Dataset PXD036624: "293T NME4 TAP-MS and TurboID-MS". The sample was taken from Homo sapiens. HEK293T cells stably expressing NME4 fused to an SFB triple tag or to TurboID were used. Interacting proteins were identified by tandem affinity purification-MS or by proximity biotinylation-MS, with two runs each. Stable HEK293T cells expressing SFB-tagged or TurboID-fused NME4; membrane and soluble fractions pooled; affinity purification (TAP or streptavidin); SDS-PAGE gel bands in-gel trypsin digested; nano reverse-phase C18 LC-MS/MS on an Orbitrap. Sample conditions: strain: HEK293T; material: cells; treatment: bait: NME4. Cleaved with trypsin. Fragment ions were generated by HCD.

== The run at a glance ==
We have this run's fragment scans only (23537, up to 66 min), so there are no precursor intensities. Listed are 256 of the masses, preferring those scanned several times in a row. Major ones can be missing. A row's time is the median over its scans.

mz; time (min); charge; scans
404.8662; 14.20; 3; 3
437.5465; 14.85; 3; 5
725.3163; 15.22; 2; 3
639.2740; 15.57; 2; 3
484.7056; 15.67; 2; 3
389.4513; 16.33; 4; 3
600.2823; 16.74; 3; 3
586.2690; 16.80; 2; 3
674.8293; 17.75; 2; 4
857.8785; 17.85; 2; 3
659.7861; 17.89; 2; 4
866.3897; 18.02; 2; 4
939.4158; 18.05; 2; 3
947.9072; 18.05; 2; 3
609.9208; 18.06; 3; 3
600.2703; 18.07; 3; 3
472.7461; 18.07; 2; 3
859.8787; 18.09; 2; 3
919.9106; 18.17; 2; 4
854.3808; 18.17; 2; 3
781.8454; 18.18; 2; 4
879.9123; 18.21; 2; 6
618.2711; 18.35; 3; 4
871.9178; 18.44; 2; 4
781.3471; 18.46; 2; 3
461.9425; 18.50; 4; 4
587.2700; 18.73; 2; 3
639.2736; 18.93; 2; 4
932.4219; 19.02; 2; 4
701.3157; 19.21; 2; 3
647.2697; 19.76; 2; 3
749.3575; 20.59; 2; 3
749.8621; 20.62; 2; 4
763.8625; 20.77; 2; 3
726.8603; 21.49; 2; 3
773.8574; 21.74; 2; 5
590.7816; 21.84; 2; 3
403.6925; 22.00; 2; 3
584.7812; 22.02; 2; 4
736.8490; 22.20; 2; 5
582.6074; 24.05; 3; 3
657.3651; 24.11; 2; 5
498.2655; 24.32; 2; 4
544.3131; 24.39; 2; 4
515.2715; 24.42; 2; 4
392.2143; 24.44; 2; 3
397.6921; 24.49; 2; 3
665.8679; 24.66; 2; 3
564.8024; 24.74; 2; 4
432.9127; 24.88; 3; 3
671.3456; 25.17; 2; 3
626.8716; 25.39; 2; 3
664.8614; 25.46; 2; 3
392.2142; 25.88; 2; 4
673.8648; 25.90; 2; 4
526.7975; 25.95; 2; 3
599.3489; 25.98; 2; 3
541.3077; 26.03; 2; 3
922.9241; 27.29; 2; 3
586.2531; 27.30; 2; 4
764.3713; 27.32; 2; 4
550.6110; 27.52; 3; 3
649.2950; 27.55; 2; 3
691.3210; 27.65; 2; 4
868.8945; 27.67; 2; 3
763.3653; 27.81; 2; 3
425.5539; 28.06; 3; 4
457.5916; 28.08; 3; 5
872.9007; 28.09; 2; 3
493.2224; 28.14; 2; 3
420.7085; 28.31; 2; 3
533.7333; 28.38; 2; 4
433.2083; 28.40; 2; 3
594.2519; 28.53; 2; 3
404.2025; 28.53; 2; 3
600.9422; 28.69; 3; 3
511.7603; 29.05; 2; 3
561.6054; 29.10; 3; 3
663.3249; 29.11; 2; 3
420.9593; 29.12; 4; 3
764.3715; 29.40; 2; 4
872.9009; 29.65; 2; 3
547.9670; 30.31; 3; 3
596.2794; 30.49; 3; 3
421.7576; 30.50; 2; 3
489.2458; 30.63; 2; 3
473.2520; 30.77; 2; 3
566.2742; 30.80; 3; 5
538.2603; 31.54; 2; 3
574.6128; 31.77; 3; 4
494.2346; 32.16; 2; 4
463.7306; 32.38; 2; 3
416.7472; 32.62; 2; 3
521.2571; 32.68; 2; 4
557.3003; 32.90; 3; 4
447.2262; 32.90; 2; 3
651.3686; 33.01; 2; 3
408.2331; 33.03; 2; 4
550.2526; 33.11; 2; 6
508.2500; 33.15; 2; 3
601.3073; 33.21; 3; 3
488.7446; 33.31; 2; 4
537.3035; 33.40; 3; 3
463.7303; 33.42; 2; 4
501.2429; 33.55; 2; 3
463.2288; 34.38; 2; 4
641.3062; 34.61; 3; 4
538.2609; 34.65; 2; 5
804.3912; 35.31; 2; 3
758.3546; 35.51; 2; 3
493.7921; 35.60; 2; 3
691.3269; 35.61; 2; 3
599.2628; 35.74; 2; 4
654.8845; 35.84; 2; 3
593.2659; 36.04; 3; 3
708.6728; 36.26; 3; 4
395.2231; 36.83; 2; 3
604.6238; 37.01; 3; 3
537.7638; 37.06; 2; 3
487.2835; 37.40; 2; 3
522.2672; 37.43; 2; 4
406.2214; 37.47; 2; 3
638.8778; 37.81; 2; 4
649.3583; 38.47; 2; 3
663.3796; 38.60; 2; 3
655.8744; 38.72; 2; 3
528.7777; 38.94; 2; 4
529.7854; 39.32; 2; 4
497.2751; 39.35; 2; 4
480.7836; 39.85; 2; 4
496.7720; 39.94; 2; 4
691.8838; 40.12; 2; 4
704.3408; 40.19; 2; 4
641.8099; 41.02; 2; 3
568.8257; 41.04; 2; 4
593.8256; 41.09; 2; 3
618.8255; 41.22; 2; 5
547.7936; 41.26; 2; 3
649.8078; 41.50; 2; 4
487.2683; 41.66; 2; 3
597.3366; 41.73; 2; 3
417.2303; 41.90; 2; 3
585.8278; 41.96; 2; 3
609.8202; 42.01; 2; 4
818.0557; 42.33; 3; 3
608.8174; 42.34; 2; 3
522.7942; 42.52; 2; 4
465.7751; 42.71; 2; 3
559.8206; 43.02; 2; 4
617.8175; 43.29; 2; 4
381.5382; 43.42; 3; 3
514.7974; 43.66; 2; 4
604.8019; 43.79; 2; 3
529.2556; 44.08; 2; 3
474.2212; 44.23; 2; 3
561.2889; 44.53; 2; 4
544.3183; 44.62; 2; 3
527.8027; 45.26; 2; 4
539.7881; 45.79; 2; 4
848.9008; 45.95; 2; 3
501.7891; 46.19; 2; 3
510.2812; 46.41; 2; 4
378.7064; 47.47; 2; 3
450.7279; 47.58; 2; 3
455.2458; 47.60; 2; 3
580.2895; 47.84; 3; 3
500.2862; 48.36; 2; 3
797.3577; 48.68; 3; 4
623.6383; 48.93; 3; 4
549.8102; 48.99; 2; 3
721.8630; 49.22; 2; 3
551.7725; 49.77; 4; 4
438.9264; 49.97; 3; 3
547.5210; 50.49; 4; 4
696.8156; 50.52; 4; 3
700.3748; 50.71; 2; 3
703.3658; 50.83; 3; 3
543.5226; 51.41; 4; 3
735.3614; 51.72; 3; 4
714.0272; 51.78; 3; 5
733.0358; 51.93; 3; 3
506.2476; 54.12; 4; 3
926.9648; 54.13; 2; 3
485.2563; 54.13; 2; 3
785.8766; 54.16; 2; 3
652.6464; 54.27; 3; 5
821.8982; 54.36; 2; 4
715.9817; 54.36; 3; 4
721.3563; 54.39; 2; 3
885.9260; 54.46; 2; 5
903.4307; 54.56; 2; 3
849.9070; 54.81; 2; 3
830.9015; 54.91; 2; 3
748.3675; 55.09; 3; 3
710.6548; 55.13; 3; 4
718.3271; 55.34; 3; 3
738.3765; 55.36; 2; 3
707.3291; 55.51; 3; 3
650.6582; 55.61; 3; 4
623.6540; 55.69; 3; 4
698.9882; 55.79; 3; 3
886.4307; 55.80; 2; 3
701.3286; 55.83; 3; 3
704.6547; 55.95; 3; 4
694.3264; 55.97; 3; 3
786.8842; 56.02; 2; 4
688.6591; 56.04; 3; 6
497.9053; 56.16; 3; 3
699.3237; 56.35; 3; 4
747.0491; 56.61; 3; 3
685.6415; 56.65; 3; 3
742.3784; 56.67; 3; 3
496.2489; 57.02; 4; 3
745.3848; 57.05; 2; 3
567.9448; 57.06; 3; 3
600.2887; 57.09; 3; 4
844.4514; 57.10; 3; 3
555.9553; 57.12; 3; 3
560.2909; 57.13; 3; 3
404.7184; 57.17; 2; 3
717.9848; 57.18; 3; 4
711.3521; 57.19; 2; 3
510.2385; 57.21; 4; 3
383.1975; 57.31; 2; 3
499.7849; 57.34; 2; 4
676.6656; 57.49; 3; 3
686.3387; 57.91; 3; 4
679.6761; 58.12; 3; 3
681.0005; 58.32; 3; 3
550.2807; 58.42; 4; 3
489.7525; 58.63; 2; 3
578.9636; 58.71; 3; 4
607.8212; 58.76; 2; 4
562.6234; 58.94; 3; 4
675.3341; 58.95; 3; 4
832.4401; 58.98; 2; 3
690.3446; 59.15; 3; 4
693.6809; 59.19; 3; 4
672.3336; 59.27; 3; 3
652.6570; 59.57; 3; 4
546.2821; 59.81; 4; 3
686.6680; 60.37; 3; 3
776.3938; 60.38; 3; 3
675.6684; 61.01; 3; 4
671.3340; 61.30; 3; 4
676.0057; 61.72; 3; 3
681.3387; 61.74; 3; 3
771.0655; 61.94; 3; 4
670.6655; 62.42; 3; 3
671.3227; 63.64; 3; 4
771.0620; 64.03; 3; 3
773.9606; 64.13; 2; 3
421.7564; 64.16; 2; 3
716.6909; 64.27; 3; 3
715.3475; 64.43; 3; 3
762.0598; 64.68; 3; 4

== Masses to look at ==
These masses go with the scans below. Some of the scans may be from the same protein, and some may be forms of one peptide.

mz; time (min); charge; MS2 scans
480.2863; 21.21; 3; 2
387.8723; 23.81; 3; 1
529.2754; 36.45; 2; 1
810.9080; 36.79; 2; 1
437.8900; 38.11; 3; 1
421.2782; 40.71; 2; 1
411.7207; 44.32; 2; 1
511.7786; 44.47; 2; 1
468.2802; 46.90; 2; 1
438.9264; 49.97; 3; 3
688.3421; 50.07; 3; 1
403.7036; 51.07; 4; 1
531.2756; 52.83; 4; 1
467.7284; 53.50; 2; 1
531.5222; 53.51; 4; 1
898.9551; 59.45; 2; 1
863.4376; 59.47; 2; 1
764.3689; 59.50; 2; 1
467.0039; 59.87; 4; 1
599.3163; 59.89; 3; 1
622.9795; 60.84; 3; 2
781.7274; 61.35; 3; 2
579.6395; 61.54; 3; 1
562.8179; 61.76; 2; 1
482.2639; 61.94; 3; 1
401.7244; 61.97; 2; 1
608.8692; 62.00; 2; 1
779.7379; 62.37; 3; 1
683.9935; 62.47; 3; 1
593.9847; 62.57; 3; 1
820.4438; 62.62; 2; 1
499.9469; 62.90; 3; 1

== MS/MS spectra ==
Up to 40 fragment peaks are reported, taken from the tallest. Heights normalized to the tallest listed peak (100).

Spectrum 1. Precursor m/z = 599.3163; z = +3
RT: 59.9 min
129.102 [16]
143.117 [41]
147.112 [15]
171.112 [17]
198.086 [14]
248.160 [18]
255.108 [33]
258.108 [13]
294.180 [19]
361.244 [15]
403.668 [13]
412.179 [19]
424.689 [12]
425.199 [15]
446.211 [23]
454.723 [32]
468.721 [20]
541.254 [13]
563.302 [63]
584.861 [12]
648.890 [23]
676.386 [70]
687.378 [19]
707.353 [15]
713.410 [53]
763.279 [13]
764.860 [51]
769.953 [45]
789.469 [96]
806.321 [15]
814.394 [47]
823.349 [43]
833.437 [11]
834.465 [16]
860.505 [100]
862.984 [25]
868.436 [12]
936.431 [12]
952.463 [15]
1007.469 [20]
Annotated peaks:
860.505	y(8)
789.469	y(7)
676.386	y(6)
563.302	y(5)
823.349	b(8)
143.117	int(GL-CO)
255.108	b(3)
1007.469	b(10)
468.721	b(9) 2+
412.179	b(8) 2+
248.160	y(2)
171.112	int(GL)
129.102	y(1)-H2O
147.112	y(1)
361.244	y(3)
806.321	b(8)-NH3
198.086	b(2)
403.668	b(8)-NH3 2+
936.431	b(9)
Peptide call: (+26.02)-NGGLGHM(+15.99)NIALLSDLTK
Confidence: about even, 60%
Competing matches: (+26.02)-NGGLGH(+15.99)MNIALLSDLTK (less likely, 5%)
These differ only in where the modification sits.
Protein: Thioredoxin-dependent peroxide reductase, mitochondrial (PRDX3, P30048), if the peptide is right

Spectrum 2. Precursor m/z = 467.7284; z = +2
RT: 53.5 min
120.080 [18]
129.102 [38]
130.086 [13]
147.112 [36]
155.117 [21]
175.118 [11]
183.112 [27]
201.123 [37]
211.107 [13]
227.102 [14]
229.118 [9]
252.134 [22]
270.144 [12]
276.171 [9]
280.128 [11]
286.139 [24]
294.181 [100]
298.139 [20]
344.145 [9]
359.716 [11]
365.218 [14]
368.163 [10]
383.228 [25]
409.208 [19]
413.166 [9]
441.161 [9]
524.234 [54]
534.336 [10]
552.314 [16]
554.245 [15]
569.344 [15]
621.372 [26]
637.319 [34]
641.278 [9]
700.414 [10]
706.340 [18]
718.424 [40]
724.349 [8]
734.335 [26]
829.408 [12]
Annotated peaks:
294.181	y(2)
524.234	y(4)
129.102	y(1)-H2O
201.123	int(LS)
147.112	y(1)
637.319	y(5)
183.112	a(2)
298.139	b(3)
409.208	y(3)
706.340	y(6)-H2O
120.080	imm(F)
211.107	b(2)
130.086	y(1)-NH3
270.144	a(3)
280.128	b(3)-H2O
276.171	y(2)-H2O
229.118	int(LD)
344.145	int(LDD)
641.278	b(6)
724.349	y(6)
Peptide call: D(-18.01)LSLDDFK
Confidence: about even, 60%
Competing matches: DLS(-18.01)LDDFK (less likely, 25%)
These differ only in where the modification sits.
Protein: Thioredoxin-dependent peroxide reductase, mitochondrial (PRDX3, P30048)

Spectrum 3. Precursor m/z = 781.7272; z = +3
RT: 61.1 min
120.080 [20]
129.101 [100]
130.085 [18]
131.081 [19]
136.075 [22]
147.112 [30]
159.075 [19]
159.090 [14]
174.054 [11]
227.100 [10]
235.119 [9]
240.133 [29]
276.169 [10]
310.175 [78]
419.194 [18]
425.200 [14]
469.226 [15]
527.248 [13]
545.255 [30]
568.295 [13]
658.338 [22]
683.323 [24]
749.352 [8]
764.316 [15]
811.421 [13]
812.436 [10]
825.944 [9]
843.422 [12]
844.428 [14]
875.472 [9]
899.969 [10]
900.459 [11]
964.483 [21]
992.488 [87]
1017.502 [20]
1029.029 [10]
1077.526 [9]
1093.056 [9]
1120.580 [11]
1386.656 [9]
Annotated peaks:
129.101	y(1)-H2O
992.488	y(8)
310.175	y(2)
545.255	b(5)
147.112	y(1)
683.323	int(PEELVD)
136.075	imm(Y)
658.338	b(6)
964.483	y(15) 2+
1017.502	b(17) 2+
120.080	imm(F)
159.075	b(2)
131.081	a(2)
130.085	y(1)-NH3
419.194	int(SLW(+31.99))
469.226	int(PEEL)
425.200	y(3)
159.090	imm(W)
568.295	int(PEELV)
527.248	b(5)-H2O
843.422	y(13) 2+
1120.580	y(9)
276.169	int(FK)
899.969	y(14) 2+
227.100	int(PE)
1093.056	y(17) 2+
Peptide call: SAEKEISLW(+31.99)FKPEELVDYK
Confidence: highly likely, 85%
Competing matches: none
Protein: Nucleoside diphosphate kinase B (NME2, P22392)

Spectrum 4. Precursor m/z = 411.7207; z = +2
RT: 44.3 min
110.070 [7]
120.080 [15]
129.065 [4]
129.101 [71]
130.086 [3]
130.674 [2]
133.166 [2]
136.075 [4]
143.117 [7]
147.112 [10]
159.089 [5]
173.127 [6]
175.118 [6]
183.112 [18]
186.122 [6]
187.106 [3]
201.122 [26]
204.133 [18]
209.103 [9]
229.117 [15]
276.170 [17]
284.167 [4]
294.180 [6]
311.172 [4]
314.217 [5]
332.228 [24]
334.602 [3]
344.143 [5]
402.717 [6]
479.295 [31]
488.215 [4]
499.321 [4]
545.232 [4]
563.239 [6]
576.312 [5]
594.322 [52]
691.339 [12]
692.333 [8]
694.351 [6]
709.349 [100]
Annotated peaks:
709.349	y(6)
129.101	y(1)-H2O
594.322	y(5)
479.295	y(4)
201.122	a(2)
332.228	y(3)
204.133	y(2)
276.170	int(FK)
229.117	b(2)
120.080	imm(F)
691.339	y(6)-H2O
147.112	y(1)
186.122	y(2)-H2O
402.717	prec-H2O 2+
314.217	y(3)-H2O
344.143	b(3)
576.312	y(5)-H2O
187.106	y(2)-NH3
130.086	y(1)-NH3
Peptide call: LDDFKGK
Confidence: almost certain, 99%
Competing matches: none
Protein: Thioredoxin-dependent peroxide reductase, mitochondrial (PRDX3, P30048) (or a close relative)

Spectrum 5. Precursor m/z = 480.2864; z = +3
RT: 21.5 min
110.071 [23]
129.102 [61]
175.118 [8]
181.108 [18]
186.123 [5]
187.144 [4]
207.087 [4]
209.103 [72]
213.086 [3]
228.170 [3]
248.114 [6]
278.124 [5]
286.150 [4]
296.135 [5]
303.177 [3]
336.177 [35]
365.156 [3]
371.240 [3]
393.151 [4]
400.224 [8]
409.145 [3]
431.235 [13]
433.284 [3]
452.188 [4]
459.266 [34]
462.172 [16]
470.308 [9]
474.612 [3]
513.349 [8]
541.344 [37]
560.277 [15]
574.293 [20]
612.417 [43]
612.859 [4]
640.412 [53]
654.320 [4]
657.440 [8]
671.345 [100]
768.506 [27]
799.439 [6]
Annotated peaks:
671.345	y(6)
640.412	b(6)
612.417	a(6)
336.177	y(6) 2+
768.506	b(7)
574.293	y(5)
400.224	y(7) 2+
175.118	y(1)
799.439	y(7)
654.320	y(6)-NH3
474.612	prec-NH3 3+
433.284	b(8) 2+
Peptide call: LSLGRIKPSQSPR
Confidence: more likely than not, 70%
Competing matches: LSLRGIKPSQSPR (less likely, 20%)
Two adjacent residues could be the other way round.
Protein: Olfactory receptor 5AU1 (OR5AU1, Q8NGC0), if the peptide is right

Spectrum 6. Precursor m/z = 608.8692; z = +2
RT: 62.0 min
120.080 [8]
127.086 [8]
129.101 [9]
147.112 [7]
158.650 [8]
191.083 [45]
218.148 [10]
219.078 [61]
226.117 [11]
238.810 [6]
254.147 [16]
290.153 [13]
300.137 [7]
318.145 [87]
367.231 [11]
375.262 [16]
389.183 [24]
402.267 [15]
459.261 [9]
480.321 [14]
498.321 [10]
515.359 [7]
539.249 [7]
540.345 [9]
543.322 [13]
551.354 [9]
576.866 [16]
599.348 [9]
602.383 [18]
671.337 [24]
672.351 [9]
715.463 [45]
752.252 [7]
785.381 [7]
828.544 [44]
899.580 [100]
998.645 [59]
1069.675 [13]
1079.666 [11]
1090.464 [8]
Annotated peaks:
899.580	y(9)
318.145	b(3)
219.078	b(2)
998.645	y(10)
191.083	a(2)
715.463	y(7)
828.544	y(8)
389.183	b(4)
602.383	y(6)
576.866	prec-CH4SO 2+
254.147	b(3)-CH4SO
402.267	y(4)
290.153	a(3)
1069.675	y(11)
498.321	y(5)-NH3
218.148	y(2)
129.101	y(1)-H2O
551.354	b(6)-CH4SO
515.359	y(5)
147.112	y(1)
300.137	b(3)-H2O
Peptide call: M(+15.99)AVAIISILAAK
Confidence: almost certain, 99%
Competing matches: none
Protein: Protein zyg-11 homolog B (ZYG11B, Q9C0D3)

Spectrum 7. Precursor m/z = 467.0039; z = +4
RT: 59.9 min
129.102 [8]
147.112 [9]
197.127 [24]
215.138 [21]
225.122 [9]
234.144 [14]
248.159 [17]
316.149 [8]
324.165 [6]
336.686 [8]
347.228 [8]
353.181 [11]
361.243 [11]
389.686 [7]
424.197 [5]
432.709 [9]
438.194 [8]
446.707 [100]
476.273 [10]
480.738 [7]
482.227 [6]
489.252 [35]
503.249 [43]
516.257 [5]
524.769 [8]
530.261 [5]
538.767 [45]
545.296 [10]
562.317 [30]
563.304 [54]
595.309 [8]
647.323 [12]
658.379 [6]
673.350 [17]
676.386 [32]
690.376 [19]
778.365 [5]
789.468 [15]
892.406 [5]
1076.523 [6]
Annotated peaks:
446.707	b(9) 2+
563.304	y(5)
538.767	b(11) 2+
503.249	b(10) 2+
676.386	y(6)
197.127	int(LT-H2O)
215.138	int(LT)
248.159	y(2)
789.468	y(7)
647.323	b(7)
361.243	y(3)
476.273	y(4)
545.296	y(5)-H2O
147.112	y(1)
438.194	b(9)-NH3 2+
129.102	y(1)-H2O
316.149	int(LSD)
595.309	b(12) 2+
389.686	b(8) 2+
324.165	b(7) 2+
1076.523	b(11)
658.379	y(6)-H2O
778.365	b(8)
892.406	b(9)
Peptide call: KN(-17.03)GGLGHMNIALLSDLTK
Confidence: more likely than not, 65%
Competing matches: none
Protein: Thioredoxin-dependent peroxide reductase, mitochondrial (PRDX3, P30048), if the peptide is right

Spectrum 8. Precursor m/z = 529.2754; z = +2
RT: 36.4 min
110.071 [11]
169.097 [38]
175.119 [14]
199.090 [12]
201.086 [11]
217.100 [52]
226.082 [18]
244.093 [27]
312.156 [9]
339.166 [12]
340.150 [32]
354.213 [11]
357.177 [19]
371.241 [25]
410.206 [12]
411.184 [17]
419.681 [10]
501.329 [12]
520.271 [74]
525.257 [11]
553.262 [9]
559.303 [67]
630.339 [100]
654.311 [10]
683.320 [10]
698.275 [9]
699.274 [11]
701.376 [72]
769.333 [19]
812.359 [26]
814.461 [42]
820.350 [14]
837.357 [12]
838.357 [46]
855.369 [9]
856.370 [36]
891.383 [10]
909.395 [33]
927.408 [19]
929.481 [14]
Annotated peaks:
630.339	y(6)
520.271	prec-H2O 2+
701.376	y(7)
559.303	y(5)
814.461	y(8)
340.150	b(3)-NH3
244.093	b(2)
371.241	y(3)
357.177	b(3)
226.082	b(2)-H2O
411.184	b(4)-NH3
929.481	y(9)
175.119	y(1)
410.206	b(4)-H2O
339.166	b(3)-H2O
354.213	y(3)-NH3
Peptide call: QDLAAGMPVR
Confidence: almost certain, 99%
Competing matches: none
Protein: Protein zyg-11 homolog B (ZYG11B, Q9C0D3)

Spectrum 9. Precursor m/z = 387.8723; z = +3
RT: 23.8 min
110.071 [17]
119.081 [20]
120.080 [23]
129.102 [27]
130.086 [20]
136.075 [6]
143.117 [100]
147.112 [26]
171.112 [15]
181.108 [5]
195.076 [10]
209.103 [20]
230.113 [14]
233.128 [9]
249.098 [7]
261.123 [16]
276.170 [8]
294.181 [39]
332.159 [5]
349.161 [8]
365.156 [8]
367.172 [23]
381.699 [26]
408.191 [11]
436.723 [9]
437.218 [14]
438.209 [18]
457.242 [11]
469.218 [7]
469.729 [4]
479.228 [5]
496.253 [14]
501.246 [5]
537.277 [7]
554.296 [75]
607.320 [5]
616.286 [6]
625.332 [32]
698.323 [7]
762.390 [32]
Annotated peaks:
143.117	a(2)
554.296	y(4)
294.181	y(2)
625.332	y(5)
762.390	y(6)
129.102	y(1)-H2O
147.112	y(1)
381.699	y(6) 2+
120.080	imm(F)
367.172	int(TQH)
209.103	int(HA)
130.086	y(1)-NH3
438.209	int(TQHA)
110.071	imm(H)
261.123	int(PY)
171.112	b(2)
230.113	int(TQ)
496.253	y(8) 2+
437.218	y(7)-NH3 2+
457.242	y(3)
408.191	int(PYF)
233.128	int(PY-CO)
349.161	int(TQH-H2O)
276.170	y(2)-H2O
469.218	int(HAPY)
537.277	b(5)
136.075	imm(Y)
181.108	int(HA-CO)
332.159	int(APY)
479.228	int(APYF)
Peptide call: AVTQHAPYFK
Confidence: almost certain, 99%
Competing matches: none
Protein: Thioredoxin-dependent peroxide reductase, mitochondrial (PRDX3, P30048)

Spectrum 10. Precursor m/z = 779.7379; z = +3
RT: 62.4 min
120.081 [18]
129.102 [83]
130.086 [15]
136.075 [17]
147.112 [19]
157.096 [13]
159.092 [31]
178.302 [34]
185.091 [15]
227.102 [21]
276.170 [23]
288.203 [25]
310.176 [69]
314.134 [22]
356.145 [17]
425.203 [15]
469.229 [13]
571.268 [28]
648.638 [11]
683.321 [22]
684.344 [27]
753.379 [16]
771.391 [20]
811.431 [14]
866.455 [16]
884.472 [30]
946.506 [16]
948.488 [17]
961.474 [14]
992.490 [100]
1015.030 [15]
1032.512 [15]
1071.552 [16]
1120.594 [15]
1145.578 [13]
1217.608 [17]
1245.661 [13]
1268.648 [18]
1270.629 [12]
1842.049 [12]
Relative to scan 3, the neutral mass is about 5.97 Da lighter. The peaks in common include scan 3's y(1), y(2), y(3), y(8) and y(9).
Annotated peaks:
992.490	y(8)
129.102	y(1)-H2O
310.176	y(2)
159.092	imm(W)
884.472	b(8)
571.268	b(5)
684.344	b(6)
276.170	int(FK)
314.134	b(3)
683.321	int(PEELVD)
227.102	int(PE)
771.391	b(7)
147.112	y(1)
120.081	imm(F)
948.488	y(15) 2+
1217.608	b(10)
136.075	imm(Y)
356.145	int(PEE)
753.379	b(7)-H2O
866.455	b(8)-H2O
1120.594	y(9)
130.086	y(1)-NH3
185.091	b(2)
425.203	y(3)
469.229	int(PEEL)
157.096	a(2)
Peptide call: (+26.02)-SAEKEISLWFKPEELVDYK
Confidence: highly likely, 85%
Competing matches: none
Protein: Nucleoside diphosphate kinase B (NME2, P22392)

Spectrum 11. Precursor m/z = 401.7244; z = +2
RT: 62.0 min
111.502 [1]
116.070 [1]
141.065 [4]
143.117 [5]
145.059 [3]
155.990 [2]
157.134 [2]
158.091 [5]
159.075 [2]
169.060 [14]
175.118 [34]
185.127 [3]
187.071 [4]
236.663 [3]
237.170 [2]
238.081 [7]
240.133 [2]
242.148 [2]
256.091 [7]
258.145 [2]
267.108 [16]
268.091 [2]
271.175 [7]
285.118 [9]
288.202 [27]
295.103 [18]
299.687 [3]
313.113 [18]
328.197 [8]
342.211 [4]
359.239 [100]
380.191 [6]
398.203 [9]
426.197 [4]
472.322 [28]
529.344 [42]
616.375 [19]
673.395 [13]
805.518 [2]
Annotated peaks:
359.239	y(3)
529.344	y(5)
175.118	y(1)
472.322	y(4)
288.202	y(2)
616.375	y(6)
313.113	b(4)-H2O
169.060	b(2)-H2O
673.395	y(7)
328.197	y(7)-H2O 2+
271.175	y(2)-NH3
256.091	b(3)-H2O
158.091	y(1)-NH3
426.197	b(5)-H2O
342.211	y(3)-NH3
187.071	b(2)
185.127	int(LA)
145.059	int(GS)
236.663	y(4) 2+
299.687	y(6)-H2O 2+
159.075	a(2)
258.145	int(SGL)
157.134	int(LA-CO)
242.148	int(GLA)
240.133	int(SGL-H2O)
Peptide call: EGSGLALR
Confidence: almost certain, 99%
Competing matches: none
Protein: Thioredoxin-dependent peroxide reductase, mitochondrial (PRDX3, P30048)

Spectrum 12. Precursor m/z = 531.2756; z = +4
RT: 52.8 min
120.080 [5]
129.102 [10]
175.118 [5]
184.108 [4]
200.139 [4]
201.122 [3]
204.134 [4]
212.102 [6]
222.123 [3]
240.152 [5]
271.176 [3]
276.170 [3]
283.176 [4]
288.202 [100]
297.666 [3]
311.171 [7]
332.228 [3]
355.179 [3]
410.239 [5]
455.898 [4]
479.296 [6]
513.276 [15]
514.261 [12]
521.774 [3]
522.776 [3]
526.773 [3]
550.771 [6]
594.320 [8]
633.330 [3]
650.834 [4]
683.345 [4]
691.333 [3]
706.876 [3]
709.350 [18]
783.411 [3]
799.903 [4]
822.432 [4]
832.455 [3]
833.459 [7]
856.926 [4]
Relative to scan 4, this peptide measures about 1299.65 Da heavier. Shared peaks include that scan's y(2), y(3), y(4), y(5) and y(6).
Annotated peaks:
709.350	y(6)
129.102	y(1)-H2O
594.320	y(5)
311.171	b(4)
212.102	b(3)
550.771	b(11) 2+
479.296	y(4)
120.080	imm(F)
410.239	b(5)
240.152	y(4) 2+
650.834	b(13) 2+
184.108	a(3)
822.432	y(7)
283.176	a(4)
204.134	y(2)
856.926	y(15) 2+
799.903	y(14) 2+
706.876	y(12) 2+
691.333	y(6)-H2O
526.773	prec-H2O 4+
355.179	y(6) 2+
297.666	y(5) 2+
332.228	y(3)
Peptide call: GT(-18.01)AVVNGEFKDLSLDDFKGK
Confidence: highly likely, 85%
Competing matches: none
Protein: Thioredoxin-dependent peroxide reductase, mitochondrial (PRDX3, P30048)

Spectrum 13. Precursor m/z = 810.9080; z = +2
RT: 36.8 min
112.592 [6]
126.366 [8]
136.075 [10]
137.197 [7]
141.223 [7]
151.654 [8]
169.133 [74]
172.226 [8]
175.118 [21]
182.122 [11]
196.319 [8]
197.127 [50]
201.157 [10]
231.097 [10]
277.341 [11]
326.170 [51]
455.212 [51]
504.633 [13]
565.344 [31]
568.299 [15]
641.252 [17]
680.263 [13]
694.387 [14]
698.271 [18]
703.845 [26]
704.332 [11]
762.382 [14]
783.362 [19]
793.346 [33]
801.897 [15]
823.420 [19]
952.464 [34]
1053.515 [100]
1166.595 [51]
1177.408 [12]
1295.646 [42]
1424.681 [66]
Annotated peaks:
1053.515	y(8)
169.133	a(2)
1424.681	y(11)
1166.595	y(9)
455.212	b(4)
326.170	b(3)
197.127	b(2)
1295.646	y(10)
952.464	y(7)
565.344	y(4)
703.845	y(11)-H2O 2+
175.118	y(1)
823.420	y(6)
801.897	prec-H2O 2+
568.299	b(5)
762.382	y(12) 2+
694.387	y(5)
704.332	y(11)-NH3 2+
231.097	int(TE)
136.075	imm(Y)
Peptide call: PVEELTEEEKYVR
Confidence: almost certain, 99%
Competing matches: none
Protein: Small ribosomal subunit protein uS7m (MRPS7, Q9Y2R9)

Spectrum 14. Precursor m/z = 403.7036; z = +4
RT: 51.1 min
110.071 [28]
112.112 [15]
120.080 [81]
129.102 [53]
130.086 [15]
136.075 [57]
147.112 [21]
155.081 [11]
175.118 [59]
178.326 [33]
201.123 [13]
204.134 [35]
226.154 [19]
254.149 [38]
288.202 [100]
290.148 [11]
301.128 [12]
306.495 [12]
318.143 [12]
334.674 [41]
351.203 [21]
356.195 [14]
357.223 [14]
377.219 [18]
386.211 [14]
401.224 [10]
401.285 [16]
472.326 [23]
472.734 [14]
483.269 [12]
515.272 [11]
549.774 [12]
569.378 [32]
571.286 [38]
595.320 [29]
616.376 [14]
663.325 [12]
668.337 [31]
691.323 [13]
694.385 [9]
Annotated peaks:
120.080	imm(F)
136.075	imm(Y)
129.102	y(1)-H2O
334.674	y(6) 2+
571.286	y(5)
254.149	b(2)
204.134	y(2)
668.337	y(6)
110.071	imm(H)
147.112	y(1)
351.203	y(3)
226.154	a(2)
130.086	y(1)-NH3
112.112	a(1)
472.734	b(7) 2+
318.143	int(PGY)
301.128	int(YH)
549.774	b(9) 2+
155.081	int(PG)
Peptide call: (+26.02)-INFDKYHPGYFGK
Confidence: highly likely, 85%
Competing matches: none
Protein: Large ribosomal subunit protein uL15 (RPL27A, P46776)

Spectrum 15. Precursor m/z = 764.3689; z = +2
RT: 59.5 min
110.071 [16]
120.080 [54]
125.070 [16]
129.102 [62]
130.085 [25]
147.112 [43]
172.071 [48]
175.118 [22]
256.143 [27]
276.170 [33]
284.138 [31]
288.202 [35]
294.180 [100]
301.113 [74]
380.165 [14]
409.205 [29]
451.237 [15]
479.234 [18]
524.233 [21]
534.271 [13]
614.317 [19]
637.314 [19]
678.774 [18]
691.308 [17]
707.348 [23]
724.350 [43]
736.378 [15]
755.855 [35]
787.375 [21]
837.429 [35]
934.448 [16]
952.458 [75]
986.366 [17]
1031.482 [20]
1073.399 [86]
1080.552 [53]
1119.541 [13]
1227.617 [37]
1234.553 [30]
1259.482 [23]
Annotated peaks:
294.180	y(2)
952.458	y(8)
301.113	b(3)
129.102	y(1)-H2O
120.080	imm(F)
1080.552	y(9)
172.071	b(2)
147.112	y(1)
724.350	y(6)
1227.617	y(10)
837.429	y(7)
755.855	prec-NH3 2+
276.170	y(2)-H2O
1234.553	b(11)
409.205	y(3)
130.085	y(1)-NH3
707.348	y(12) 2+
524.233	y(4)
637.314	y(5)
614.317	y(10) 2+
691.308	b(6)
934.448	y(8)-H2O
1119.541	b(10)
Peptide call: NGEFKDLSLDDFK
Confidence: almost certain, 99%
Competing matches: none
Protein: Thioredoxin-dependent peroxide reductase, mitochondrial (PRDX3, P30048)

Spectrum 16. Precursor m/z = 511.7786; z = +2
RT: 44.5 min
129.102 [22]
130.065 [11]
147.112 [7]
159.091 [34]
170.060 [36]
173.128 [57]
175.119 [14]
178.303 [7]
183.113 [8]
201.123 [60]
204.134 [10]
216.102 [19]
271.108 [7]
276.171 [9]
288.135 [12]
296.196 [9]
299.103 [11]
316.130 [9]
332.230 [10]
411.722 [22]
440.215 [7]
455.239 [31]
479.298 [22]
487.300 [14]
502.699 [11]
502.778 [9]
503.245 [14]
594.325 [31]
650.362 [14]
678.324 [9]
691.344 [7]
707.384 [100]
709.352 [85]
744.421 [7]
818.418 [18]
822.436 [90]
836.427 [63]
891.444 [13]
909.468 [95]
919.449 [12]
Against scan 4, this peptide measures about 200.12 Da heavier. Recurring here: scan 4's y(1), y(2), y(3), y(4), y(5) and y(6).
Annotated peaks:
909.468	y(8)
822.436	y(7)
709.352	y(6)
201.123	b(2)
173.128	a(2)
594.325	y(5)
455.239	y(8) 2+
411.722	y(7) 2+
129.102	y(1)-H2O
479.298	y(4)
204.134	y(2)
332.230	y(3)
296.196	b(3)-H2O
276.171	int(FK)
502.778	prec-H2O 2+
183.113	b(2)-H2O
147.112	y(1)
691.344	y(6)-H2O
Peptide call: LSLDDFKGK
Confidence: almost certain, 99%
Competing matches: none
Protein: Thioredoxin-dependent peroxide reductase, mitochondrial (PRDX3, P30048)

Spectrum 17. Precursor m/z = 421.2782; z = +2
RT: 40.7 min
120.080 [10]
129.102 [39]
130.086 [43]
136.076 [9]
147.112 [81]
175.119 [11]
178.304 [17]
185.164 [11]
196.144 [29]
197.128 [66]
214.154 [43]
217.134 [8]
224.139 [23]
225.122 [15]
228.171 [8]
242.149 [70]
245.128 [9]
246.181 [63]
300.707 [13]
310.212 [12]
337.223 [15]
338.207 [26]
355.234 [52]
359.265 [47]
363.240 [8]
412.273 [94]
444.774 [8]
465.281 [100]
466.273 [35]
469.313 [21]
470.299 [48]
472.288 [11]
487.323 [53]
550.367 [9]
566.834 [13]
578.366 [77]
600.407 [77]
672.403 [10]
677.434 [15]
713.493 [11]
Annotated peaks:
465.281	b(4)-H2O
412.273	prec-H2O 2+
147.112	y(1)
600.407	y(5)
578.366	b(5)-H2O
242.149	b(2)
246.181	y(2)
487.323	y(4)
355.234	b(3)
470.299	y(4)-NH3
359.265	y(3)
130.086	y(1)-NH3
214.154	a(2)
129.102	y(1)-H2O
338.207	b(3)-NH3
224.139	b(2)-H2O
469.313	y(4)-H2O
225.122	b(2)-NH3
677.434	b(6)-H2O
337.223	b(3)-H2O
300.707	y(5) 2+
713.493	y(6)
228.171	y(2)-H2O
Peptide call: QLLQIVK
Confidence: almost certain, 99%
Competing matches: none
Protein: Protein zyg-11 homolog B (ZYG11B, Q9C0D3)

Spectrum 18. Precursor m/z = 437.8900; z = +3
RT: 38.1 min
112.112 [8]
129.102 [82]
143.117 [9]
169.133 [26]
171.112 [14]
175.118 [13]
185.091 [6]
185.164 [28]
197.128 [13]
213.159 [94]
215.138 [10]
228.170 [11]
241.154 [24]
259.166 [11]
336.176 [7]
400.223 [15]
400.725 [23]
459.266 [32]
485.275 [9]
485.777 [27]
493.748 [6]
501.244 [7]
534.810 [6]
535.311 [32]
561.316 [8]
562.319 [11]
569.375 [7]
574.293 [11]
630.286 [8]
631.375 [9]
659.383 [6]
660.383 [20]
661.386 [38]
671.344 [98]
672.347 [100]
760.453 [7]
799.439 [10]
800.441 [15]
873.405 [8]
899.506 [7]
Annotated peaks:
175.118	y(1)
873.405	y(6)
630.286	y(4)
501.244	y(3)
185.091	a(2)
493.748	y(7) 2+
Peptide call: DPLIDKEYYR
Confidence: highly likely, 90%
Competing matches: none
Protein: Small ribosomal subunit protein uS7m (MRPS7, Q9Y2R9)

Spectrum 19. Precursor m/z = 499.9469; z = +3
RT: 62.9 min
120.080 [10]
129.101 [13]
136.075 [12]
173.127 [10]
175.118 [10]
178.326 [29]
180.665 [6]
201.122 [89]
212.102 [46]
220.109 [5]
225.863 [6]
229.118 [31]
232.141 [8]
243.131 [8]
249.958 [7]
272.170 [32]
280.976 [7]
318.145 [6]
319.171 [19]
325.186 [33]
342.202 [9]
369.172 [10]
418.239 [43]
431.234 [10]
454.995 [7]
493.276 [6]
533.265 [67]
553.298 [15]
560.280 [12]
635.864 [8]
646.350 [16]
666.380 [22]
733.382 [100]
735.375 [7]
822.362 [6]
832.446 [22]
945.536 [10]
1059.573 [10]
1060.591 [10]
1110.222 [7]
Annotated peaks:
733.382	y(7)
201.122	a(2)
533.265	y(5)
212.102	int(PN)
418.239	y(4)
325.186	int(LPN)
229.118	b(2)
832.446	y(8)
666.380	b(6)
319.171	y(3)
646.350	y(6)
553.298	b(5)
1059.573	y(10)
175.118	y(1)
945.536	y(9)
342.202	b(3)
232.141	y(2)
Peptide call: DILPNLVSLDVSGR
Confidence: almost certain, 99%
Competing matches: none
Protein: Protein zyg-11 homolog B (ZYG11B, Q9C0D3)

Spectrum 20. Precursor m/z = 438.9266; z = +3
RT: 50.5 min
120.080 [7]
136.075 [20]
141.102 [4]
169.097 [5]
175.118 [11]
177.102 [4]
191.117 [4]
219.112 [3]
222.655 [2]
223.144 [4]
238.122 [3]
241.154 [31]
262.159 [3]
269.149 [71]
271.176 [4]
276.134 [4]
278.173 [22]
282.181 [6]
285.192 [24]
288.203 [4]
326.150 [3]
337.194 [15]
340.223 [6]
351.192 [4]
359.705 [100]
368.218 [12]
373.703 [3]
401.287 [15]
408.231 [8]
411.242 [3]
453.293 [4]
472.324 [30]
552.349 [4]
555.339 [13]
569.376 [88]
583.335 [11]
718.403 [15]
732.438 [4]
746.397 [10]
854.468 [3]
Annotated peaks: none made
Peptide call: no reliable match

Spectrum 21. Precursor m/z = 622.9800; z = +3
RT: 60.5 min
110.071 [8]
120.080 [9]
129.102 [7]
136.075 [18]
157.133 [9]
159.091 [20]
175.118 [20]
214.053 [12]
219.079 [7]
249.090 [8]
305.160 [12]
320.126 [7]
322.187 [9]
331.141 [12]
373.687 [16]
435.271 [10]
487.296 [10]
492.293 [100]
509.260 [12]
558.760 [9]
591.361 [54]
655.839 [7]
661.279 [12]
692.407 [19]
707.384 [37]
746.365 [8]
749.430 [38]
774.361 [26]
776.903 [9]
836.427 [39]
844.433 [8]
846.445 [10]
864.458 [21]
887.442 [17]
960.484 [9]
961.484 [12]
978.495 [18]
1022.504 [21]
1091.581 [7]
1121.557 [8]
Annotated peaks:
492.293	y(4)
591.361	y(5)
749.430	y(7)
774.361	b(7)
864.458	y(8)
175.118	y(1)
692.407	y(6)
978.495	y(9)
887.442	b(8)
661.279	b(6)
961.484	y(9)-H2O isotope
331.141	b(6) 2+
305.160	y(2)-NH3
435.271	y(3)
846.445	y(8)-H2O
322.187	y(2)
558.760	b(10) 2+
120.080	imm(F)
960.484	y(9)-H2O
110.071	imm(H)
746.365	a(7)
249.090	b(2)
1091.581	y(10)
219.079	int(M(+15.99)A)
320.126	b(3)
Peptide call: TM(+15.99)AFHGLLNDGTVGIFR picked at isotope +2
Confidence: highly likely, 90%
Competing matches: none
Protein: Protein zyg-11 homolog B (ZYG11B, Q9C0D3)

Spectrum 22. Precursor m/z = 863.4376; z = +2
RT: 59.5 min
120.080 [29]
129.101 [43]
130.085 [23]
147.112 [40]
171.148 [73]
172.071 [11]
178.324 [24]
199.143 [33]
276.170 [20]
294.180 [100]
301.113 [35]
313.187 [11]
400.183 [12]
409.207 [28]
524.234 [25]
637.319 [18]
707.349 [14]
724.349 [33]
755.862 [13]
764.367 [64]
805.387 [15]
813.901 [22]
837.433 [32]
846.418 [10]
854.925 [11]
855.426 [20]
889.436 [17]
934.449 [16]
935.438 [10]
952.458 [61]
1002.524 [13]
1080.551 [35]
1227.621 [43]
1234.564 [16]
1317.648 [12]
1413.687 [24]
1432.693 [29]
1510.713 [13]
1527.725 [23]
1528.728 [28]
Compared with scan 15, the neutral mass is about 198.14 Da heavier. Shared peaks include that scan's y(4), y(5), y(6), y(7), y(8), y(9), y(10) and y(12) 2+. Moved by the same mass: that scan's b(6) to 889.436 (b(8) here), b(11) to 1432.693 (b(13) here).
Annotated peaks:
294.180	y(2)
171.148	a(2)
764.367	y(13) 2+
952.458	y(8)
129.101	y(1)-H2O
1227.621	y(10)
147.112	y(1)
1080.551	y(9)
301.113	int(NGE)
199.143	b(2)
724.349	y(6)
837.433	y(7)
120.080	imm(F)
1432.693	b(13)
1528.728	y(13) isotope
409.207	y(3)
524.234	y(4)
1413.687	y(12)
130.085	y(1)-NH3
1527.725	y(13)
813.901	y(14) 2+
276.170	y(2)-H2O
855.426	prec-NH3 2+ isotope
637.319	y(5)
889.436	b(8)
934.449	y(8)-H2O
805.387	y(14)-NH3 2+
707.349	y(12) 2+
755.862	y(13)-NH3 2+
1002.524	b(9)
1510.713	y(13)-NH3
400.183	int(VNGE)
172.071	int(NG)
854.925	prec-NH3 2+
313.187	b(3)
935.438	y(8)-NH3
Peptide call: VVNGEFKDLSLDDFK
Confidence: almost certain, 99%
Competing matches: none
Protein: Thioredoxin-dependent peroxide reductase, mitochondrial (PRDX3, P30048)

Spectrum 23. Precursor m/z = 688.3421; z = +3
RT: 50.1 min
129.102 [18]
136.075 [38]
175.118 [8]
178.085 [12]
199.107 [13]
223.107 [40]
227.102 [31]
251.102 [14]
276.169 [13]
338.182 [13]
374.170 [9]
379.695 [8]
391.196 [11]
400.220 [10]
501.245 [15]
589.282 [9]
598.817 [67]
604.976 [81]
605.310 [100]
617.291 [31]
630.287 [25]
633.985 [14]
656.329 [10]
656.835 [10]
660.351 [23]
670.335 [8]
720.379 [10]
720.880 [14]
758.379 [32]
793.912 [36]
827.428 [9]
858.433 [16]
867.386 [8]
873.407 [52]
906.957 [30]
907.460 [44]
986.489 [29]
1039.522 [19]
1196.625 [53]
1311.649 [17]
Compared with scan 18, the neutral mass is about 751.36 Da heavier. The peaks in common include scan 18's y(1), y(3), y(4) and y(6).
Annotated peaks:
605.310	y(14) 3+ isotope
604.976	y(14) 3+
598.817	y(9) 2+
1196.625	y(9)
873.407	y(6)
907.460	y(14) 2+ isotope
223.107	a(2)
136.075	imm(Y)
793.912	y(12) 2+
758.379	y(5)
227.102	int(PE)
617.291	int(PEFKD)
906.957	y(14) 2+
986.489	y(7)
630.287	y(4)
1311.649	y(10)
858.433	y(13) 2+
501.245	y(3)
633.985	y(15) 3+
720.880	y(11) 2+ isotope
251.102	b(2)
338.182	y(2)
276.169	int(FK)
199.107	int(PE-CO)
391.196	int(FKD)
656.835	y(10) 2+ isotope
720.379	y(11) 2+
656.329	y(10) 2+
374.170	int(PEF)
175.118	y(1)
867.386	b(7)
379.695	y(5) 2+
Peptide call: YSPEFKDPLIDKEYYR
Confidence: almost certain, 99%
Competing matches: none
Protein: Small ribosomal subunit protein uS7m (MRPS7, Q9Y2R9)

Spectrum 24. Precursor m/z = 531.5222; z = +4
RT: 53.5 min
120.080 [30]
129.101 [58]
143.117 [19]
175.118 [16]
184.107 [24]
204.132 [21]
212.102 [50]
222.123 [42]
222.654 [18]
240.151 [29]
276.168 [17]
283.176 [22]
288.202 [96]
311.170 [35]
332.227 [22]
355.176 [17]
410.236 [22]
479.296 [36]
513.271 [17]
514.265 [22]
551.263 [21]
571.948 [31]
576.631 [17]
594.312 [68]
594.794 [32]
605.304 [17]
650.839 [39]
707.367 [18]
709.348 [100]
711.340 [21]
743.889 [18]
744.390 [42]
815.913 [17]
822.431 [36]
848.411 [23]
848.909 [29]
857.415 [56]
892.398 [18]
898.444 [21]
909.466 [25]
Annotated peaks:
709.348	y(6)
129.101	y(1)-H2O
212.102	b(3)-H2O
822.431	y(7)
479.296	y(4)
311.170	b(4)-H2O
120.080	imm(F)
848.909	y(15) 2+ isotope
240.151	y(4) 2+
909.466	y(8)
848.411	y(15) 2+
332.227	y(3)
410.236	b(5)-H2O
551.263	b(11) 2+
204.132	y(2)
355.176	y(6) 2+
Peptide call: GTAVVN(-17.03)GEFKDLSLDDFKGK
Confidence: less likely, 35%
Competing matches: none
Protein: Thioredoxin-dependent peroxide reductase, mitochondrial (PRDX3, P30048), if the peptide is right

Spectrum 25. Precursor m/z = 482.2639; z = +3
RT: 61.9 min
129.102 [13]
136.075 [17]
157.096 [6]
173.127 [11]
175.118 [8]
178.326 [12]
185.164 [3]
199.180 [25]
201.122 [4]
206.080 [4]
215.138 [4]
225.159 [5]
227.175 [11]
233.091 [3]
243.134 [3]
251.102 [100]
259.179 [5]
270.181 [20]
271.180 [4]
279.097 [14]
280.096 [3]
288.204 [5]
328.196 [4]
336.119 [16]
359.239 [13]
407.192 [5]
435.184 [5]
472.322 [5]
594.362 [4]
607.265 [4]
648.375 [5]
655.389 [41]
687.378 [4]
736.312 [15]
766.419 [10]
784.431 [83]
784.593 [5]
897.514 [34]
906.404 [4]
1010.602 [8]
Against scan 11, the neutral mass is about 642.34 Da heavier. Shared peaks include scan 11's y(1), y(2), y(3) and y(4).
Annotated peaks:
251.102	a(2)
784.431	y(8)
655.389	y(7)
897.514	y(9)
199.180	int(LL-CO)
270.181	int(GVL)
136.075	imm(Y)
336.119	b(3)
279.097	b(2)
129.102	int(GV-CO)
359.239	y(3)
227.175	int(LL)
766.419	y(8)-H2O
175.118	y(1)
1010.602	y(10)
157.096	int(GV)
435.184	b(4)
407.192	a(4)
472.322	y(4)
288.204	y(2)
215.138	int(LE-CO)
271.180	y(2)-NH3
328.196	y(7) 2+
243.134	int(LE)
Peptide call: DYGVLLEGS(-18.01)GLALR
Confidence: highly likely, 85%
Competing matches: none
Protein: Thioredoxin-dependent peroxide reductase, mitochondrial (PRDX3, P30048)

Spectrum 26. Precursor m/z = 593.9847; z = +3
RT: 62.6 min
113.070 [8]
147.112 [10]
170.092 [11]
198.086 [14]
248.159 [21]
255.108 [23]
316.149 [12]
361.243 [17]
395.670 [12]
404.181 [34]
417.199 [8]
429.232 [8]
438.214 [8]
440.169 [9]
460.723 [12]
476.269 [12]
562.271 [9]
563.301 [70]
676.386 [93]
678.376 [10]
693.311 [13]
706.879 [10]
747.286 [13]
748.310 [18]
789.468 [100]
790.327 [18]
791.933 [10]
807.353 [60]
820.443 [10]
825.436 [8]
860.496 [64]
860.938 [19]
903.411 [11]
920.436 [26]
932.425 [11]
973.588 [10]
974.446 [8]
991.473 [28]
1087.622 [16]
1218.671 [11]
Annotated peaks:
789.468	y(7)
676.386	y(6)
563.301	y(5)
807.353	b(8)
404.181	b(8) 2+
991.473	b(10)
920.436	b(9)
255.108	b(3)
248.159	y(2)
790.327	b(8)-NH3
361.243	y(3)
1087.622	y(10)
198.086	b(2)
693.311	b(7)
460.723	b(9) 2+
316.149	int(LSD)
476.269	y(4)
395.670	b(8)-NH3 2+
1218.671	y(11)
903.411	b(9)-NH3
170.092	a(2)
820.443	y(16) 2+
791.933	y(15) 2+
706.879	y(13) 2+
973.588	y(9)
147.112	y(1)
440.169	int(GHMN)
562.271	b(6)
417.199	int(SDLT)
113.070	a(1)
974.446	b(10)-NH3
429.232	int(LLSD)
Peptide call: (+26.02)-NGGLGHMNIALLSDLTK
Confidence: more likely than not, 65%
Competing matches: none
Protein: Thioredoxin-dependent peroxide reductase, mitochondrial (PRDX3, P30048), if the peptide is right

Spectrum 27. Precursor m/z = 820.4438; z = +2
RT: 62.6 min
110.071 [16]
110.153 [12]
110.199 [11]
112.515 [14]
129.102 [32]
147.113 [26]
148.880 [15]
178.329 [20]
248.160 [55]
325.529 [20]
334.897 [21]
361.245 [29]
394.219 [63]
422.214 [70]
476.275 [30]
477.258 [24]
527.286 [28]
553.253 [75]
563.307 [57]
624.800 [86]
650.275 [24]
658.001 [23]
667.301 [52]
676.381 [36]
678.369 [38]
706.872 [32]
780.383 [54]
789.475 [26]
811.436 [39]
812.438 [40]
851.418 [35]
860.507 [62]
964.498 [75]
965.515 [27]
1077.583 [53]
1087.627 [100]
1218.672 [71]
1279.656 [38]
Annotated peaks:
1087.627	y(10)
553.253	b(6)
964.498	b(10)
1218.672	y(11)
422.214	b(5)
394.219	a(5)
860.507	y(8)
563.307	y(5)
248.160	y(2)
780.383	b(8)
1077.583	b(11)
667.301	b(7)
811.436	prec-H2O 2+
1279.656	b(13)
678.369	y(12) 2+
676.381	y(6)
851.418	b(9)
706.872	y(13) 2+
129.102	y(1)-H2O
476.275	y(4)
361.245	y(3)
147.113	y(1)
789.475	y(7)
650.275	b(7)-NH3
110.071	imm(H)
Peptide call: GGLGHMNIALLSDLTK
Confidence: almost certain, 99%
Competing matches: none
Protein: Thioredoxin-dependent peroxide reductase, mitochondrial (PRDX3, P30048)

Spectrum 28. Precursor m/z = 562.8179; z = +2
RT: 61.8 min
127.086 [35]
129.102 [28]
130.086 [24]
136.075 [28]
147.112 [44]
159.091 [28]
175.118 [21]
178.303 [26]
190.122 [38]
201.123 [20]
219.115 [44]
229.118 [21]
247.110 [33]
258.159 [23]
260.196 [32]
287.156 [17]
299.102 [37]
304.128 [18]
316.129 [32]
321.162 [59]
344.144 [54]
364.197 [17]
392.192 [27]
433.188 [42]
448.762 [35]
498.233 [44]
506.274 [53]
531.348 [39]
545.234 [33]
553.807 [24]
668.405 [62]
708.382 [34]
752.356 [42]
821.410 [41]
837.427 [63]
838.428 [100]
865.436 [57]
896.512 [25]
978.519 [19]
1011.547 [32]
Annotated peaks:
668.405	y(6)
865.436	b(8)
344.144	b(3)
506.274	y(9) 2+
147.112	y(1)
752.356	b(7)
531.348	y(5)
448.762	y(8) 2+
260.196	y(2)
1011.547	y(9)
129.102	y(1)-H2O
896.512	y(8)
130.086	y(1)-NH3
553.807	prec-H2O 2+
229.118	b(2)
201.123	a(2)
978.519	b(9)
Peptide call: LDDLHSAILK
Confidence: almost certain, 99%
Competing matches: none
Protein: Protein zyg-11 homolog B (ZYG11B, Q9C0D3)

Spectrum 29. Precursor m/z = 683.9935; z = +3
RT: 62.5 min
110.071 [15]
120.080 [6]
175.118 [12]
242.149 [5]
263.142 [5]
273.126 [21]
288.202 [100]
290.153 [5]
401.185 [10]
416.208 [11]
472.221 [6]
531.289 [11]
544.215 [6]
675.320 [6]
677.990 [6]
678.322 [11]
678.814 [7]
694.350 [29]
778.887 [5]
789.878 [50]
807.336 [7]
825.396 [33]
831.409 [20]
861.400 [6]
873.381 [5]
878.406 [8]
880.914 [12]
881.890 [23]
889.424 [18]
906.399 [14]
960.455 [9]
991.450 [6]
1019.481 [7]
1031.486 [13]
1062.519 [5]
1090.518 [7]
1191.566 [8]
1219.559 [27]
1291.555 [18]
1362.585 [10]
Annotated peaks:
288.202	y(2)
694.350	y(5)
1219.559	b(10)
881.890	b(14) 2+
831.409	y(6)
110.071	imm(H)
175.118	y(1)
416.208	y(6) 2+
678.322	prec-NH3 3+
531.289	y(4)
960.455	y(7)
1191.566	a(10)
1090.518	b(9)
678.814	b(11) 2+
677.990	prec-H2O 3+
544.215	int(HYQD)
873.381	b(14)-NH3 2+
Peptide call: TELMMEQVKEHYQDLR
Confidence: highly likely, 90%
Competing matches: none
Protein: Ninein-like protein (NINL, Q9Y2I6)

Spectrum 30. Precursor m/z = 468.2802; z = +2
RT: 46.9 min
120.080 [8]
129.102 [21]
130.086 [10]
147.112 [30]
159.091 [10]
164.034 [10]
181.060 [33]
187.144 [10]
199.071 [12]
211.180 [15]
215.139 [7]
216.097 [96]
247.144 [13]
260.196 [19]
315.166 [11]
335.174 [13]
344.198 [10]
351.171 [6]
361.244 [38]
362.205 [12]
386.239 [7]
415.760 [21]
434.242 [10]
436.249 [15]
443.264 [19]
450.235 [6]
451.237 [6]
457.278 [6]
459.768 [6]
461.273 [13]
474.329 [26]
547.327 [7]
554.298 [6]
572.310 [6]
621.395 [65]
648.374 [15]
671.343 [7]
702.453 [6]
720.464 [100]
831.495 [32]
Annotated peaks:
720.464	y(6)
216.097	b(2)
361.244	y(3)
831.495	y(7)-NH3
147.112	y(1)
474.329	y(4)
415.760	y(7)-H2O 2+
129.102	y(1)-H2O
260.196	y(2)
335.174	a(3)
461.273	int(FVIT)
247.144	int(FV)
199.071	b(2)-NH3
130.086	y(1)-NH3
187.144	int(IT-CO)
120.080	imm(F)
215.139	int(IT)
459.768	prec-NH3 2+
702.453	y(6)-H2O
Peptide call: SQFVITLK
Confidence: highly likely, 85%
Competing matches: SQVFITLK (less likely, 15%)
Two adjacent residues could be the other way round.
Protein: E3 SUMO-protein ligase RanBP2 (RANBP2, P49792)

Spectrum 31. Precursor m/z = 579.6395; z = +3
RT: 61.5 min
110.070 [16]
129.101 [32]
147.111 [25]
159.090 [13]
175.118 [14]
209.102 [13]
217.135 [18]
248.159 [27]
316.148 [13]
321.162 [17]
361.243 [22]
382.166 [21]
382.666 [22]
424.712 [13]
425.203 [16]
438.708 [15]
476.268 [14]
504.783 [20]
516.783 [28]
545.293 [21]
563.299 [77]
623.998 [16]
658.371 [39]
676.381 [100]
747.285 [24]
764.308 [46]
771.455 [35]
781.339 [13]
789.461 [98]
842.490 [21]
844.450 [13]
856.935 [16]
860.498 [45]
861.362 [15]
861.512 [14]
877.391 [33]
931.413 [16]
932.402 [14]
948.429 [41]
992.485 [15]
Annotated peaks:
676.381	y(6)
789.461	y(7)
563.299	y(5)
764.308	b(8)
860.498	y(8)
948.429	b(10)
658.371	y(6)-H2O
771.455	y(7)-H2O
877.391	b(9)
129.101	y(1)-H2O
248.159	y(2)
147.111	y(1)
747.285	b(8)-NH3
361.243	y(3)
545.293	y(5)-H2O
382.166	b(5)-NH3
842.490	y(8)-H2O
110.070	imm(H)
476.268	y(4)
316.148	int(LSD)
Peptide call: NGGLGHMN(-17.03)IALLSDLTK
Confidence: less likely, 35%
Competing matches: N(-17.03)GGLGHMNIALLSDLTK (less likely, 35%)
These differ only in where the modification sits.
Protein: Thioredoxin-dependent peroxide reductase, mitochondrial (PRDX3, P30048), if the peptide is right

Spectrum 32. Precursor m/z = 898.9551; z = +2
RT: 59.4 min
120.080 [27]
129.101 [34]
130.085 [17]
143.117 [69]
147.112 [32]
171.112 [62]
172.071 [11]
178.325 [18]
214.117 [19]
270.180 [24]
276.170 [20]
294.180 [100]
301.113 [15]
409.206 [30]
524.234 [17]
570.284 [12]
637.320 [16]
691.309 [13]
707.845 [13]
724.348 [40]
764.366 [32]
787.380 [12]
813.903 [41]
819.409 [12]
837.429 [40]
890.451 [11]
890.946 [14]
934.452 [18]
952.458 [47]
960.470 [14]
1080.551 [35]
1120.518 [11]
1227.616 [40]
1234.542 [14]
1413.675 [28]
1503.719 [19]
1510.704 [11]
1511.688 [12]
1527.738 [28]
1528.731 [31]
Relative to scan 22, the neutral mass is about 71.04 Da heavier. Shared peaks include that scan's y(7), y(8), y(9), y(10), y(12), y(13), y(13) 2+ and y(14) 2+. Shifted by that mass: scan 22's b(2) to 270.180 (b(3) here), b(8) to 960.470 (b(9) here), b(13) to 1503.719 (b(14) here).
Annotated peaks:
294.180	y(2)
143.117	a(2)
171.112	b(2)
952.458	y(8)
813.903	y(14) 2+
837.429	y(7)
1227.616	y(10)
724.348	y(6)
1080.551	y(9)
129.101	y(1)-H2O
147.112	y(1)
764.366	y(13) 2+
1528.731	y(13) isotope
409.206	y(3)
1527.738	y(13)
1413.675	y(12)
120.080	imm(F)
270.180	b(3)
276.170	y(2)-H2O
1503.719	b(14)
214.117	int(VN)
934.452	y(8)-H2O
524.234	y(4)
130.085	y(1)-NH3
637.320	y(5)
301.113	int(NGE)
960.470	b(9)
890.946	prec-NH3 2+ isotope
570.284	b(6)
819.409	y(7)-H2O
1510.704	y(13)-NH3
172.071	int(NG)
890.451	prec-NH3 2+
Peptide call: AVVNGEFKDLSLDDFK
Confidence: almost certain, 99%
Competing matches: none
Protein: Thioredoxin-dependent peroxide reductase, mitochondrial (PRDX3, P30048)

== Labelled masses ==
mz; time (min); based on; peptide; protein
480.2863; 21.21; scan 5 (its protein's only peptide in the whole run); LSLGRIKPSQSPR (uncertain); OR5AU1, if the peptide is right (rests on one peptide)
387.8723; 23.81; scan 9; AVTQHAPYFK; PRDX3
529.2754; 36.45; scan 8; QDLAAGMPVR; ZYG11B
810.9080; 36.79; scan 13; PVEELTEEEKYVR; MRPS7
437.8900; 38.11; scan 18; DPLIDKEYYR; MRPS7
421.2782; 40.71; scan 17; QLLQIVK; ZYG11B
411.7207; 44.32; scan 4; LDDFKGK; PRDX3 (or a close relative)
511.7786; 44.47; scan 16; LSLDDFKGK; PRDX3
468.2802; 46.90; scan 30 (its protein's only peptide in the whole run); SQFVITLK; RANBP2 (rests on one peptide)
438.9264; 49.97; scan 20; unlabelled; -
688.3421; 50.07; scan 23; YSPEFKDPLIDKEYYR; MRPS7
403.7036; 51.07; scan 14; (+26.02)-INFDKYHPGYFGK; RPL27A
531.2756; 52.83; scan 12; GT(-18.01)AVVNGEFKDLSLDDFKGK; PRDX3
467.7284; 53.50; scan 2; D(-18.01)LSLDDFK (site uncertain); PRDX3
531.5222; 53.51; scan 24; GTAVVN(-17.03)GEFKDLSLDDFKGK (only a guess); PRDX3, if the peptide is right
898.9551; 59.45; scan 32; AVVNGEFKDLSLDDFK; PRDX3
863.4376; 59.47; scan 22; VVNGEFKDLSLDDFK; PRDX3
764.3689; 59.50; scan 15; NGEFKDLSLDDFK; PRDX3
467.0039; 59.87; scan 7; KN(-17.03)GGLGHMNIALLSDLTK (uncertain); PRDX3, if the peptide is right
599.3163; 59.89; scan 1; (+26.02)-NGGLGHM(+15.99)NIALLSDLTK (uncertain); PRDX3, if the peptide is right
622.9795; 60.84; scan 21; TM(+15.99)AFHGLLNDGTVGIFR picked at isotope +2; ZYG11B
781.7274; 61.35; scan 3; SAEKEISLW(+31.99)FKPEELVDYK; NME2
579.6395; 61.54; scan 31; NGGLGHMN(-17.03)IALLSDLTK (only a guess); PRDX3, if the peptide is right
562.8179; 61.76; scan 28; LDDLHSAILK; ZYG11B
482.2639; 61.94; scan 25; DYGVLLEGS(-18.01)GLALR; PRDX3
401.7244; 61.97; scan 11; EGSGLALR; PRDX3
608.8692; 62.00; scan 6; M(+15.99)AVAIISILAAK; ZYG11B
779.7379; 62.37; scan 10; (+26.02)-SAEKEISLWFKPEELVDYK; NME2
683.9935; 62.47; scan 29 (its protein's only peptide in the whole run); TELMMEQVKEHYQDLR; NINL (rests on one peptide)
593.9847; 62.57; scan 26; (+26.02)-NGGLGHMNIALLSDLTK (uncertain); PRDX3, if the peptide is right
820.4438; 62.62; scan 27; GGLGHMNIALLSDLTK; PRDX3
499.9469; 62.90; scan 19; DILPNLVSLDVSGR; ZYG11B

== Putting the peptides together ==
- Scans 2, 4, 9, 11, 12, 15, 16, 22, 25, 27 and 32: 11 peptides of Thioredoxin-dependent peroxide reductase, mitochondrial (PRDX3, P30048). These scans cover residues 64-93, 151-166 and 171-184 of its 256 residues. 1 of the peptides could also come from a close relative. Scans 1, 7, 24, 26 and 31 may belong here too.
- Scans 6, 8, 17, 19, 21 and 28: 6 peptides of Protein zyg-11 homolog B (ZYG11B, Q9C0D3). These scans cover residues 61-77, 263-276, 393-402, 467-478, 496-502 and 628-637 of its 744 residues.
- Scans 13, 18 and 23: 3 peptides of Small ribosomal subunit protein uS7m (MRPS7, Q9Y2R9). These scans cover residues 37-52 and 54-66 of its 242 residues.